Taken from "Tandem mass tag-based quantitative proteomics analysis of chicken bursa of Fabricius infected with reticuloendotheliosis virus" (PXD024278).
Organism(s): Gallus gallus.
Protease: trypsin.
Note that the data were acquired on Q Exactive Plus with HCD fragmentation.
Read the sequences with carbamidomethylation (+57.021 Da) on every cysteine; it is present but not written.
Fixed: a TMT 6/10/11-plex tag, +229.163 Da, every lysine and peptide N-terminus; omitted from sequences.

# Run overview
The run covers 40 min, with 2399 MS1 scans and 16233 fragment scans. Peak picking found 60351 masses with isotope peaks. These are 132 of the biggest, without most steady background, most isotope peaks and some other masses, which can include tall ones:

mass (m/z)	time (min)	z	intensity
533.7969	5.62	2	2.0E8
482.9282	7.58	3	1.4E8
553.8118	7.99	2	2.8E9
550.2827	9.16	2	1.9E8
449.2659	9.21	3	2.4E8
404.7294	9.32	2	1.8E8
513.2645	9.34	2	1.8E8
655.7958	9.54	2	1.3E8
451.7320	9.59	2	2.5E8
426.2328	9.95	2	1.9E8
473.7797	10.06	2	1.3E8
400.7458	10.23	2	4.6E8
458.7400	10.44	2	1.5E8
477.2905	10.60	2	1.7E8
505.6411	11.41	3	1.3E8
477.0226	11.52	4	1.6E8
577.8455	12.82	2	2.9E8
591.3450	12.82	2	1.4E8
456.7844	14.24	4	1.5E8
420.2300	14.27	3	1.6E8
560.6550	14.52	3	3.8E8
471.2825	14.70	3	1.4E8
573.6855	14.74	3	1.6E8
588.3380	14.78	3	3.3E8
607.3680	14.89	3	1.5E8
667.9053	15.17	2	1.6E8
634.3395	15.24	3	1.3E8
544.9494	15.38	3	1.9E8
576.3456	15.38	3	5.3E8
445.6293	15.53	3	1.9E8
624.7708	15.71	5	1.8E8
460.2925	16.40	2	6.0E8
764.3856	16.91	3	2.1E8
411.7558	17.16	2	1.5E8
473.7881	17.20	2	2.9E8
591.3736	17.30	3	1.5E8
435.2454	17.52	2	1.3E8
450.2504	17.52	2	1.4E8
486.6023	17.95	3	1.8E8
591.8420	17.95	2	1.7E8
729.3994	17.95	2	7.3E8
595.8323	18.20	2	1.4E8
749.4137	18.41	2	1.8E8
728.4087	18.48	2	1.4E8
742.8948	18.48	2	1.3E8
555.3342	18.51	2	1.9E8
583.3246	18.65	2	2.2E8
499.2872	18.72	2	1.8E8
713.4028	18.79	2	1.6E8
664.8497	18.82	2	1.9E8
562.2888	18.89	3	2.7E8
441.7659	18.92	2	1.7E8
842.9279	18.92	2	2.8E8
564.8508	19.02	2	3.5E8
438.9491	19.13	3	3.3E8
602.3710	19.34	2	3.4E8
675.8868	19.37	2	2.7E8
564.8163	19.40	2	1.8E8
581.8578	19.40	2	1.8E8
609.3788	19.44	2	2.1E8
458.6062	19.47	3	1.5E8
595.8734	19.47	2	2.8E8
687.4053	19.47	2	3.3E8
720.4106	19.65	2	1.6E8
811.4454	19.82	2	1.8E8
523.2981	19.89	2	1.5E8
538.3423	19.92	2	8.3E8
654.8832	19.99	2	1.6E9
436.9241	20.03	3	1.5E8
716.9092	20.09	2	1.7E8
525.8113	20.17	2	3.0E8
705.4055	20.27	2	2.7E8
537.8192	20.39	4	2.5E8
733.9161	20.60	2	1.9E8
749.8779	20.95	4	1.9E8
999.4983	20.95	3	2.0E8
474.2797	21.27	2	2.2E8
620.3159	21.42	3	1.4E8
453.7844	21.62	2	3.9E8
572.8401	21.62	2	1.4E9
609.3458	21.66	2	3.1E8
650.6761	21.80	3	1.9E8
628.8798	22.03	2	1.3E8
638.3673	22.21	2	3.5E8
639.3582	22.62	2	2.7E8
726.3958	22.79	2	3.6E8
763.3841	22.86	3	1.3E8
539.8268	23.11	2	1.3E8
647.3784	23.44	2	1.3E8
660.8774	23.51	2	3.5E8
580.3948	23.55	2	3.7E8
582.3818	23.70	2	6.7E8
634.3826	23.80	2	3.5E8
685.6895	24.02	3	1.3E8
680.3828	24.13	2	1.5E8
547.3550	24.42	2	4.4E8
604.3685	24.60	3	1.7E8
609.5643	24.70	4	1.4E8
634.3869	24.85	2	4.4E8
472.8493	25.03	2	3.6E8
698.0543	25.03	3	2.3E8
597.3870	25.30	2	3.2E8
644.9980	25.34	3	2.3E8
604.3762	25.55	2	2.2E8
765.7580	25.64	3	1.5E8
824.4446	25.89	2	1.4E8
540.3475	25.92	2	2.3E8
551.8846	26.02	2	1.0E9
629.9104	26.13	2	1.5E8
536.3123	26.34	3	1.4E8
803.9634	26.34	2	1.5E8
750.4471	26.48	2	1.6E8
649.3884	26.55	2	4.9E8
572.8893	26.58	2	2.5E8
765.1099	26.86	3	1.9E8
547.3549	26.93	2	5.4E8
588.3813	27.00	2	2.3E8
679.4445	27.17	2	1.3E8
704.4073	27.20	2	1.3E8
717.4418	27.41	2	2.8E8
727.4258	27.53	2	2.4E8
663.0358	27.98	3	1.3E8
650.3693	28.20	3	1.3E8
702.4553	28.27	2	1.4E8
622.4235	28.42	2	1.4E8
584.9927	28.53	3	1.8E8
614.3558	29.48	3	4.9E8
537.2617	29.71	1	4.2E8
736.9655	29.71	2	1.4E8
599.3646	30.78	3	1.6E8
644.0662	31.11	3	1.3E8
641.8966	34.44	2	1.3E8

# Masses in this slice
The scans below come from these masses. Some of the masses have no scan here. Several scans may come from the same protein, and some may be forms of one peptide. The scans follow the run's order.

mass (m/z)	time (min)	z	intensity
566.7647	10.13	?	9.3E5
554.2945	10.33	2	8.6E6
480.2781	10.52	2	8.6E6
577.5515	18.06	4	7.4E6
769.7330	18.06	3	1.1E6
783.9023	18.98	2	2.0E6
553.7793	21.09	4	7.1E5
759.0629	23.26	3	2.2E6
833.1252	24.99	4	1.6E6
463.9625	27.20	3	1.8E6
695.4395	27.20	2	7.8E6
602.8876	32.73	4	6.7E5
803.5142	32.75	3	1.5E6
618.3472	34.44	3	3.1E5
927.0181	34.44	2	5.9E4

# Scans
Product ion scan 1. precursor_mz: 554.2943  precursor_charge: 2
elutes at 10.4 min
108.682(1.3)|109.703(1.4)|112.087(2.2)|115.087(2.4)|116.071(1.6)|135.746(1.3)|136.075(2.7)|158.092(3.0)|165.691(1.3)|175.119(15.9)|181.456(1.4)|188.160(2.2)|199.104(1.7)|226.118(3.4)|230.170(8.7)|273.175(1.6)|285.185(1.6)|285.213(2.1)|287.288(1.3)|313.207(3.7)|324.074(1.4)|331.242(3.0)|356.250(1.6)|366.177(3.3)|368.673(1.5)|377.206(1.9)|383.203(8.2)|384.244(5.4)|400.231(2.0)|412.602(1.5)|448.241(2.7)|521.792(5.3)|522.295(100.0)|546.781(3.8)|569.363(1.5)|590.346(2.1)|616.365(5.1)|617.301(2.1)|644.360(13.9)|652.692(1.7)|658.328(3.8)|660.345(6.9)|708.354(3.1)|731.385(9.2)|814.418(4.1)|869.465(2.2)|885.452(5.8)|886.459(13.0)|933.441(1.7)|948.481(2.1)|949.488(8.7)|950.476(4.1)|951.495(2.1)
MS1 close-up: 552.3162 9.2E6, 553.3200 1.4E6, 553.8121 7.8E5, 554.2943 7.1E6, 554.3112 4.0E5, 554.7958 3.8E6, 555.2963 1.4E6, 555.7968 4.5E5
Explained peaks: y1 at 175.119, y3 at 400.231, y5 at 660.345, y6 at 731.385, b1 at 377.206, b2 at 448.241, b4 at 708.354, y1-NH3 at 158.092, y3-NH3 at 383.203, b2-CH4SO at 384.244, b4-CH4SO at 644.360, b6-CH4SO at 869.465, parent-CH4SO++ at 522.295, imm R-NH3 at 112.087, imm Y at 136.075, tag ion at 230.170
Possible sequences: {"M[Oxidation]APYPQR": "50%"}
Protein: Hypoxia up-regulated protein 1 (HYOU1, Q5ZLK7), if the peptide is right

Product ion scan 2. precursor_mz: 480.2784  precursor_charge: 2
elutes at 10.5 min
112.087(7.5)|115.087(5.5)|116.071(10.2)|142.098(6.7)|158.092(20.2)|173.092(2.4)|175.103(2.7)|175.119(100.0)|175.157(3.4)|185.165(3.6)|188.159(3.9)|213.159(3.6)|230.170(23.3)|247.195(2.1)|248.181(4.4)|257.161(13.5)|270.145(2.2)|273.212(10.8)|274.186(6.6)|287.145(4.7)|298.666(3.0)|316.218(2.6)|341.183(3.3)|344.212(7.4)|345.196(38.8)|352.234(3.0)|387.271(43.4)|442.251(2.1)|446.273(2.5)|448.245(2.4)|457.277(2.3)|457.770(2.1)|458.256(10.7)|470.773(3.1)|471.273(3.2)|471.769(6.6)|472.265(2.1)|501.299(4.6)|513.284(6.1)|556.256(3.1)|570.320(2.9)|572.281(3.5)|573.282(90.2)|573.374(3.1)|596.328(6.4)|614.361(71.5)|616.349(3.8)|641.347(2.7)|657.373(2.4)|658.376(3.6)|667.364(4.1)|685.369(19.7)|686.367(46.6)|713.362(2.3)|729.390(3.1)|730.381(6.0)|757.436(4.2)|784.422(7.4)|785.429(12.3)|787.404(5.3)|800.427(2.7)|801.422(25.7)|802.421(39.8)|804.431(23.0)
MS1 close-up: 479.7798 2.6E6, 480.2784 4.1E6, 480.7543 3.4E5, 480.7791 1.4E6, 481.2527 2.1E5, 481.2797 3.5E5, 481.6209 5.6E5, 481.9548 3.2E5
Explained peaks: y1 at 175.119, y2 at 274.186, y4 at 446.273, y6 at 614.361, b1 at 345.196, b2 at 442.251, b3 at 513.284, b5 at 685.369, y1-NH3 at 158.092, y2-NH3 at 257.161, b4-H2O at 596.328, b5-H2O at 667.364, a5 at 657.373, parent-H2O++ at 470.773, int PAT at 270.145, int PATA at 341.183, imm R-NH3 at 112.087, tag ion at 230.170, parent-H2O++ isotope at 471.273, a5 isotope at 658.376, b5 isotope at 686.367
Possible sequences: {"DPATAVR with an M+1 precursor": "90%"}
Protein: Ribosome biogenesis protein NOP53 (GLTSCR2, A0A8V0Y4X1)

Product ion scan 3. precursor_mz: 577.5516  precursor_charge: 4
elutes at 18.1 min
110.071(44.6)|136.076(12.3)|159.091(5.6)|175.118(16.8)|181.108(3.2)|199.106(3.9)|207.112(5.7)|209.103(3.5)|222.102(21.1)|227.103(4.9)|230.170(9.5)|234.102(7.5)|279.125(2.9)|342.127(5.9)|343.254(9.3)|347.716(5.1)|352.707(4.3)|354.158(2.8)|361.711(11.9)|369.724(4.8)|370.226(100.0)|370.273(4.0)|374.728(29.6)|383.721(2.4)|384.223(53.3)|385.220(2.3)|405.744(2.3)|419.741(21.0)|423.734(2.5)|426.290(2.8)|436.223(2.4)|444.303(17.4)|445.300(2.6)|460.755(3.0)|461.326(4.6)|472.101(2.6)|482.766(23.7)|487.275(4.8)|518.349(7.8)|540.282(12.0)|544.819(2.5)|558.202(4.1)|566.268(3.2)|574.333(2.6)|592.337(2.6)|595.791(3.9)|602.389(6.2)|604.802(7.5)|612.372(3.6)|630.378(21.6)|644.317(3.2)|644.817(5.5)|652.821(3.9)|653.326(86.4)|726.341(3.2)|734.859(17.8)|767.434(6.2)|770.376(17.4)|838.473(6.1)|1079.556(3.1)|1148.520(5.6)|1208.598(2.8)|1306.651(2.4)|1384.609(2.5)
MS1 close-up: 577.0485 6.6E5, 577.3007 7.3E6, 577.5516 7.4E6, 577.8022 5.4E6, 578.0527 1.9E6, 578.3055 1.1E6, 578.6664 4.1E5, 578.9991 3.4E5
Explained peaks: y1 at 175.118, y4++ at 374.728, y6++ at 482.766, y7 at 1079.556, y7++ at 540.282, y8 at 1208.598, y8++ at 604.802, y9++ at 653.326, y10++ at 734.859, y11++ at 770.376, b1 at 343.254, b2 at 444.303, b3 at 630.378, b4 at 767.434, b4++ at 384.223, b5 at 838.473, b5++ at 419.741, y5-NH3++ at 423.734, y8-H2O++ at 595.791, y9-H2O++ at 644.317, y9-NH3++ at 644.817, y10-NH3++ at 726.341, b2-H2O at 426.290, b3-H2O at 612.372, a3 at 602.389, int HA-CO at 181.108, int PE-CO at 199.106, int HA at 209.103, int PE at 227.103, int PED at 342.127, int PEDTD at 558.202, imm H at 110.071, imm Y at 136.076, imm W at 159.091, tag ion at 230.170
Possible sequences: {"LTWHAYPEDTDSKER with an M+1 precursor": "99%"}
Protein: Chromobox 5 (CBX5, A0A8V0ZRD1)

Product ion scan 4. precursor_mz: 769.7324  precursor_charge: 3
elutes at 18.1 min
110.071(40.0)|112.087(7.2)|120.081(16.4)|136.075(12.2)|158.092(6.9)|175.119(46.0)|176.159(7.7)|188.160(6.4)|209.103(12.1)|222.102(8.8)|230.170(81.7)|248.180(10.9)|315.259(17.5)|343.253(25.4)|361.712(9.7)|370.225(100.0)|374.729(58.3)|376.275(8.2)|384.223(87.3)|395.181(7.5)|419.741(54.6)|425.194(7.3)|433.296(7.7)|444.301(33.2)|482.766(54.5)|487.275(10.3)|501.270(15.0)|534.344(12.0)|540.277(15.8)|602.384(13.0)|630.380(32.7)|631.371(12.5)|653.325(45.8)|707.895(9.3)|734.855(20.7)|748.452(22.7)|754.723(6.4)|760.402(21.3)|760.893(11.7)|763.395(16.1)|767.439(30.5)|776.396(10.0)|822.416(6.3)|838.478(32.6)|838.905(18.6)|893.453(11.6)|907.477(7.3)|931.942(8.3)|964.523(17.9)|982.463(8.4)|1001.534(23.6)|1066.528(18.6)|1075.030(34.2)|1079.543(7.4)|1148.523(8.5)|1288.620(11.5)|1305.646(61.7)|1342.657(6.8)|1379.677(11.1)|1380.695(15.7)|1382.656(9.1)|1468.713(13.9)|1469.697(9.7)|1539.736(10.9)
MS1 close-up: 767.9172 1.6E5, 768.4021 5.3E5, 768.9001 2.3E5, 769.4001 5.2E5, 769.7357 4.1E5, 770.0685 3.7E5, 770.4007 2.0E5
Explained peaks: y1 at 175.119, y4 at 748.452, y4++ at 374.729, y6 at 964.523, y6++ at 482.766, y7 at 1079.543, y7++ at 540.277, y9 at 1305.646, y9++ at 653.325, y10 at 1468.713, y10++ at 734.855, y11 at 1539.736, y12++ at 838.905, y13++ at 931.942, y14++ at 982.463, b1 at 343.253, b2 at 444.301, b3 at 630.380, b4 at 767.439, b4++ at 384.223, b5 at 838.478, b5++ at 419.741, b6 at 1001.534, b6++ at 501.270, b9 at 1342.657, b14++ at 1066.528, y1-NH3 at 158.092, y9-NH3 at 1288.620, a1 at 315.259, a3 at 602.384, parent-H2O+++ at 763.395, int HA at 209.103, int WHA at 395.181, int TWH at 425.194, imm H at 110.071, imm R-NH3 at 112.087, imm Y at 136.075, tag ion at 230.170
Possible sequences: {"LTWHAYPEDTDSKER with an M+1 precursor": "99%"}
Protein: Chromobox 5 (CBX5, A0A8V0ZRD1)

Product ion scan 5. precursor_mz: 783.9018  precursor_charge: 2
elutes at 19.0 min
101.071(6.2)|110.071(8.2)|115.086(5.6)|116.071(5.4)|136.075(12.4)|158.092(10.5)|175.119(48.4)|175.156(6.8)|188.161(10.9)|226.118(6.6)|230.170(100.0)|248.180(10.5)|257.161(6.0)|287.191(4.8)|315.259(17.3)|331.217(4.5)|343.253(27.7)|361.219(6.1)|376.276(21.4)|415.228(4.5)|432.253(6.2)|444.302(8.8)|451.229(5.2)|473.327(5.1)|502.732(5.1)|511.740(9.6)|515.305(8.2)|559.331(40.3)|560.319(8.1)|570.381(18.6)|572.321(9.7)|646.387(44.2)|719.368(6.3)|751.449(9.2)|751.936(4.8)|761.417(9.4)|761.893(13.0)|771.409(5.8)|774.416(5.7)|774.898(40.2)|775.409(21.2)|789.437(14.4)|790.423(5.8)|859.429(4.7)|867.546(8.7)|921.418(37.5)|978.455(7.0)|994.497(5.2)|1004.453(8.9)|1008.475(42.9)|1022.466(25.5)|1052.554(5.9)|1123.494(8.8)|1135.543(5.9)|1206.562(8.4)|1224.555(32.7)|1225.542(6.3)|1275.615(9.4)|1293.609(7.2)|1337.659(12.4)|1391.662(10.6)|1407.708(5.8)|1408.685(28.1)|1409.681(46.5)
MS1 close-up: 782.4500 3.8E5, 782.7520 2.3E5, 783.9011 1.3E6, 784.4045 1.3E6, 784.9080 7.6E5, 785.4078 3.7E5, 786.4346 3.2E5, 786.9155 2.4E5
Explained peaks: y1 at 175.119, y3 at 361.219, y4 at 432.253, y6 at 646.387, y7 at 761.417, y9 at 1008.475, y10 at 1123.494, y11 at 1224.555, b1 at 343.253, b2 at 444.302, b3 at 559.331, b4 at 719.368, b6 at 921.418, b7 at 1022.466, b8 at 1135.543, b10 at 1293.609, y1-NH3 at 158.092, y2-NH3 at 257.161, y4-NH3 at 415.228, y11-H2O at 1206.562, b7-H2O at 1004.453, b10-H2O at 1275.615, a1 at 315.259, parent-H2O++ at 774.898, tag ion at 230.170
Possible sequences: {"LTDCSDTIASVR": "99%"}
Protein: Olfactomedin-like protein 3 (OLFML3, Q25C36)

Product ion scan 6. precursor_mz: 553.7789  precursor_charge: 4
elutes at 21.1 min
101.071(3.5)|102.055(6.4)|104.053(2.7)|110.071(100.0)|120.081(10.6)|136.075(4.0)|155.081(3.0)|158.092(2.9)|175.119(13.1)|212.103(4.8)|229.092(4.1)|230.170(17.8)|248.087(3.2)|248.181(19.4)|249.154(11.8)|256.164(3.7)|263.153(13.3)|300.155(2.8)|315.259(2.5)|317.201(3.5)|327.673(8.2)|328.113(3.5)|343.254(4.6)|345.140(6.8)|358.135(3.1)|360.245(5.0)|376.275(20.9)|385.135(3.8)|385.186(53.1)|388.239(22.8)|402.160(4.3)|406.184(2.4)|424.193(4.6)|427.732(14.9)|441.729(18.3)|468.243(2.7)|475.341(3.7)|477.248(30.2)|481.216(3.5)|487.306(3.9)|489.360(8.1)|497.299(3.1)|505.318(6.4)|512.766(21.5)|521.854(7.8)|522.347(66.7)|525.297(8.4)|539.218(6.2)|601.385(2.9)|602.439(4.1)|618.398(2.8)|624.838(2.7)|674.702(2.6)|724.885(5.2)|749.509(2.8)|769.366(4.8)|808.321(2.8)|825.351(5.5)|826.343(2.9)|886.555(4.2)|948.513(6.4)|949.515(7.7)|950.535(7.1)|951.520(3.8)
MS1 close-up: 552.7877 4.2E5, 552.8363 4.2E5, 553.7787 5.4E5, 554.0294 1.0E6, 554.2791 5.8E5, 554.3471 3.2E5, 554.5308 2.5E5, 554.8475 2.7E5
Explained peaks: y2 at 248.087, y3 at 345.140, y4 at 402.160, y5 at 539.218, y8 at 825.351, b1 at 317.201, b2 at 388.239, b3 at 525.297, b3++ at 263.153, b4++ at 327.673, b5 at 769.366, b5++ at 385.186, b6++ at 441.729, b7++ at 477.248, b8++ at 512.766, y3-NH3 at 328.113, y4-NH3 at 385.135, y8-NH3 at 808.321, b7-H2O++ at 468.243, a2 at 360.245, a3 at 497.299, int GP at 155.081, int PN at 212.103, int IAA at 256.164, int DIA at 300.155, int HGPN at 406.184, int HSAQ at 424.193, imm Q at 101.071, imm E at 102.055, imm H at 110.071, tag ion at 230.170
Possible sequences: {"SAHEDIAALLHSAQHGPND": "99%"}
Protein: KN motif and ankyrin repeat domain-containing protein 4 (KANK4, A0A8V0ZP92)

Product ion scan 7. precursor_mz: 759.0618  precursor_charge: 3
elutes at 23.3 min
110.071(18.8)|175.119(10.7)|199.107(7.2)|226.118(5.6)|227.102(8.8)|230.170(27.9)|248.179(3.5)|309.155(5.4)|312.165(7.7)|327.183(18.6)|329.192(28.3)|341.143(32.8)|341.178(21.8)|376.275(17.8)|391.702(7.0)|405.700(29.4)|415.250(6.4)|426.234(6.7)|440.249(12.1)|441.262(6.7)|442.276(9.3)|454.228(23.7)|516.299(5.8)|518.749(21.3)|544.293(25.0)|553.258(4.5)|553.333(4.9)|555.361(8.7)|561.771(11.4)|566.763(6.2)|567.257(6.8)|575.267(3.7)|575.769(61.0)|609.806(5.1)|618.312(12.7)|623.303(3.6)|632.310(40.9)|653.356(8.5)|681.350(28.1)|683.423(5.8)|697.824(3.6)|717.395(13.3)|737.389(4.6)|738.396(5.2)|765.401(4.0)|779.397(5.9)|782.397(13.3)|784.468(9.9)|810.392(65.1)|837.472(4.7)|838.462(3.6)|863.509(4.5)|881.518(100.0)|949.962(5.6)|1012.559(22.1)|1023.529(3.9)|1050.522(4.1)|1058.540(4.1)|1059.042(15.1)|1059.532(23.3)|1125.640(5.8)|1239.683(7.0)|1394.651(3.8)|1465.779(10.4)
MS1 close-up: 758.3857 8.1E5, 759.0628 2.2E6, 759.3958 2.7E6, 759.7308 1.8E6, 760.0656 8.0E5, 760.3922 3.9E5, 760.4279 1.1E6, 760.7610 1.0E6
Explained peaks: y1 at 175.119, y3 at 329.192, y4 at 442.276, y5 at 555.361, y6 at 683.423, y7 at 784.468, y8 at 881.518, y8++ at 441.262, y9 at 1012.559, y10 at 1125.640, y11 at 1239.683, y13 at 1465.779, b2 at 415.250, b3 at 544.293, b4 at 681.350, b4++ at 341.178, b5 at 810.392, b5++ at 405.700, b6++ at 454.228, b7++ at 518.749, b8++ at 575.769, b9++ at 632.310, b10 at 1394.651, b10++ at 697.824, y3-NH3 at 312.165, y8-H2O at 863.509, b8-H2O++ at 566.763, b8-NH3++ at 567.257, b9-H2O++ at 623.303, a3 at 516.299, a4 at 653.356, a5 at 782.397, int PT at 199.107, int EP at 227.102, int PEN at 341.143, int PTQI at 440.249, int PTQII at 553.333, imm H at 110.071, tag ion at 230.170
Possible sequences: {"GQEHEPENLMPTQIIPGR": "99%"}
Protein: Lysine-specific demethylase 3A (KDM3A, Q5ZIX8)

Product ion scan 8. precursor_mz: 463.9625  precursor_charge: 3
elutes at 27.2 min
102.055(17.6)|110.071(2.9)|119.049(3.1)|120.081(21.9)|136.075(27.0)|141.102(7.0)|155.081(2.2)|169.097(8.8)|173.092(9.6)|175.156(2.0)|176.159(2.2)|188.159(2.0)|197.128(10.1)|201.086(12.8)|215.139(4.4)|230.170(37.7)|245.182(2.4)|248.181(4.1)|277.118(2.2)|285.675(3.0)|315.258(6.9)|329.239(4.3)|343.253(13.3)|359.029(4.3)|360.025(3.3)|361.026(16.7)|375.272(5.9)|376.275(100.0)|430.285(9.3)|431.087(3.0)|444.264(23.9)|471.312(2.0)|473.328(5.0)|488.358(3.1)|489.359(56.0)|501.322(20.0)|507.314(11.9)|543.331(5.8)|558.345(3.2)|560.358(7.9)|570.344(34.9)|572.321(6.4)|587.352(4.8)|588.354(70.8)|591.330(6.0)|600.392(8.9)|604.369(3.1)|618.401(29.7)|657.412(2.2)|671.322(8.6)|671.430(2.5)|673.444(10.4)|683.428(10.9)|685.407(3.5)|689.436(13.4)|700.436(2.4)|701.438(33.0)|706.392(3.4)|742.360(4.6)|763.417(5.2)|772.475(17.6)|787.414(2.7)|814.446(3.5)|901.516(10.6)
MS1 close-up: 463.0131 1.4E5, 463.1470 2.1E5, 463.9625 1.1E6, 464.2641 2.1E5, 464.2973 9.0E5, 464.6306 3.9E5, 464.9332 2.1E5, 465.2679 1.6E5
Explained peaks: y1 at 376.275, y2 at 489.359, y2++ at 245.182, y3 at 618.401, y4 at 689.436, b1 at 343.253, b2 at 430.285, b3 at 501.322, b4 at 588.354, b5 at 701.438, b6 at 772.475, b7 at 901.516, y3-H2O at 600.392, y4-H2O at 671.430, b4-H2O at 570.344, b5-H2O at 683.428, a1 at 315.258, a3 at 473.328, a4 at 560.358, a5 at 673.444, int AE-CO at 173.092, int AE at 201.086, imm E at 102.055, tag ion at 230.170
Possible sequences: {"ISASLAELK": "99%"}
Protein: alpha-1,6-mannosyl-glycoprotein 6-beta-N-acetylglucosaminyltransferase (MGAT5, F1NEL5)

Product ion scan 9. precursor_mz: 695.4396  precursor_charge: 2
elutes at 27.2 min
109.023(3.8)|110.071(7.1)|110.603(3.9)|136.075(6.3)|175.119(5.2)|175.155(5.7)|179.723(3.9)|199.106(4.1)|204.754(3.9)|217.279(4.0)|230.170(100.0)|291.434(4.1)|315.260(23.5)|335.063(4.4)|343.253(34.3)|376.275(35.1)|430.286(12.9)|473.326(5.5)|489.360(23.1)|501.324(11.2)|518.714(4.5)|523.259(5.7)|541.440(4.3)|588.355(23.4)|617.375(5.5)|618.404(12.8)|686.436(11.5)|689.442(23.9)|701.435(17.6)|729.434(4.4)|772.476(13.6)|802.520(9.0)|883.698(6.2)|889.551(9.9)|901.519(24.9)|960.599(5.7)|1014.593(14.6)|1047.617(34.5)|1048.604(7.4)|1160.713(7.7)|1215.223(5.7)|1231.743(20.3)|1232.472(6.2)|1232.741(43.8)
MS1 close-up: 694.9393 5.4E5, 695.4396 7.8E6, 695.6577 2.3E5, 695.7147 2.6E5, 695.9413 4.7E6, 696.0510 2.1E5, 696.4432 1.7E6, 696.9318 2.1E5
The same neutral mass as scan 8, in a different charge state and at about the same time. Shared peaks include that scan's b4, b5, b6, b7, y1, y2, y3 and y4.
Explained peaks: y1 at 376.275, y2 at 489.360, y3 at 618.404, y4 at 689.442, y5 at 802.520, y6 at 889.551, y7 at 960.599, y8 at 1047.617, b1 at 343.253, b2 at 430.286, b3 at 501.324, b4 at 588.355, b5 at 701.435, b6 at 772.476, b7 at 901.519, b8 at 1014.593, a1 at 315.260, a3 at 473.326, parent-H2O++ at 686.436, tag ion at 230.170
Possible sequences: {"ISASLAELK": "99%"}
Protein: alpha-1,6-mannosyl-glycoprotein 6-beta-N-acetylglucosaminyltransferase (MGAT5, F1NEL5)

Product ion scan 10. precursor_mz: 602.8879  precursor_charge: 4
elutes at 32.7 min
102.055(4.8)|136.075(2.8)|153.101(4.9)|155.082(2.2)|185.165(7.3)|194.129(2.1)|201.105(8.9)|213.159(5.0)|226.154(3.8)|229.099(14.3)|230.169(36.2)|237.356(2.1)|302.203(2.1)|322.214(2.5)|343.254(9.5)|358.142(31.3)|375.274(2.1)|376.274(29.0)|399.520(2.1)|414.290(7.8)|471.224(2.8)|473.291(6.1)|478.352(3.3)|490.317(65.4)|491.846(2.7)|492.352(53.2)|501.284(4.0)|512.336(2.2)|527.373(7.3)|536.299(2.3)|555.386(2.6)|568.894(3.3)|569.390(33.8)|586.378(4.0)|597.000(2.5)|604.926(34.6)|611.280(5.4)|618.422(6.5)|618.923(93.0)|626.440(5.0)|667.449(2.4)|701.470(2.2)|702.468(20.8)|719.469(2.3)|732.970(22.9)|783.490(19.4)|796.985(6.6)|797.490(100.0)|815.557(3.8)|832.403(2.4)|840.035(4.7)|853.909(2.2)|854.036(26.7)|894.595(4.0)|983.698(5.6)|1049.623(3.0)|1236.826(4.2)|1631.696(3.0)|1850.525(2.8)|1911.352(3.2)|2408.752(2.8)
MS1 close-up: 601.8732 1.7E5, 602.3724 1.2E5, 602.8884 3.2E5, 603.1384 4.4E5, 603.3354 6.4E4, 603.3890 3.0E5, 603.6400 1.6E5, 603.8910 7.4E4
Explained peaks: y1 at 376.274, y2 at 490.317, y3++ at 302.203, y4 at 702.468, y5 at 815.557, b1 at 343.254, b2 at 414.290, b3 at 527.373, b4 at 626.440, b5 at 983.698, b5++ at 492.352, b7++ at 569.390, b8++ at 618.923, b9++ at 667.449, b10++ at 732.970, b11++ at 797.490, b12++ at 854.036, y2-NH3 at 473.291, y3-NH3 at 586.378, int PG at 155.082, int IV-CO at 185.165, int PM-CO at 201.105, int IV at 213.159, int PM at 229.099, int PME at 358.142, int PMEI at 471.224, int KPG at 512.336, int PGVPME at 611.280, imm E at 102.055, tag ion at 230.169
Possible sequences: {"IAIVKPGVPMEIVLNK": "99%"}
Protein: Hypoxia up-regulated protein 1 (HYOU1, Q5ZLK7)

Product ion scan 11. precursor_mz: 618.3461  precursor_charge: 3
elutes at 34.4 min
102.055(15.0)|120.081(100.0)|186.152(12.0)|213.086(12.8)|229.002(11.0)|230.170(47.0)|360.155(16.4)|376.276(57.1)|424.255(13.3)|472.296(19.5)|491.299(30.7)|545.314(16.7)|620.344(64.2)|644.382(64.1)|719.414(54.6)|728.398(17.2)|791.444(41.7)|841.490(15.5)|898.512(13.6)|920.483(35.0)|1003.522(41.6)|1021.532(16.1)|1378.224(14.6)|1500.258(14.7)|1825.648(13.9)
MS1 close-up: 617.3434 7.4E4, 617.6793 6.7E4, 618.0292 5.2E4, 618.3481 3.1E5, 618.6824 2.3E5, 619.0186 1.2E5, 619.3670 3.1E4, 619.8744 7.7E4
Explained peaks: y1 at 376.276, y2 at 491.299, y3 at 620.344, y4 at 719.414, b3 at 545.314, b4 at 644.382, b5 at 791.444, b6 at 920.483, b7 at 1021.532, b7-H2O at 1003.522, imm E at 102.055, imm F at 120.081, tag ion at 230.170
Possible sequences: {"VESVFETLVEDK": "99%"}
Protein: Hypoxia up-regulated protein 1 (HYOU1, Q5ZLK7)

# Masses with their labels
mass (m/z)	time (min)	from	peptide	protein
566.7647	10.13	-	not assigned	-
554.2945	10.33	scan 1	M[Oxidation]APYPQR (uncertain)	HYOU1, if the peptide is right
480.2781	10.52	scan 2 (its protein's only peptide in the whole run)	DPATAVR with an M+1 precursor	GLTSCR2 (rests on one peptide)
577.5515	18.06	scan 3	LTWHAYPEDTDSKER with an M+1 precursor	CBX5
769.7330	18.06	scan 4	LTWHAYPEDTDSKER with an M+1 precursor	CBX5
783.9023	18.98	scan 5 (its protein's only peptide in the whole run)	LTDCSDTIASVR	OLFML3 (rests on one peptide)
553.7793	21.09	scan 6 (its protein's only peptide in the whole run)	SAHEDIAALLHSAQHGPND	KANK4 (rests on one peptide)
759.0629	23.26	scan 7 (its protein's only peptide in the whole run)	GQEHEPENLMPTQIIPGR	KDM3A (rests on one peptide)
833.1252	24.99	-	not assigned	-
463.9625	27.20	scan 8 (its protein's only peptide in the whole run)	ISASLAELK	MGAT5 (rests on one peptide)
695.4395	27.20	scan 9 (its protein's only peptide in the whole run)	ISASLAELK	MGAT5 (rests on one peptide)
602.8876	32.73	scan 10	IAIVKPGVPMEIVLNK	HYOU1
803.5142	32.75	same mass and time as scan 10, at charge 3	IAIVKPGVPMEIVLNK	HYOU1
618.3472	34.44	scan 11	VESVFETLVEDK	HYOU1
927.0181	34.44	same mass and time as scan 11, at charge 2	VESVFETLVEDK	HYOU1

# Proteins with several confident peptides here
- Scans 10 and 11: 2 peptides of Hypoxia up-regulated protein 1 (HYOU1, Q5ZLK7). These scans cover residues 38-53 and 548-559 of its 1002 residues. Scan 1 may belong here too.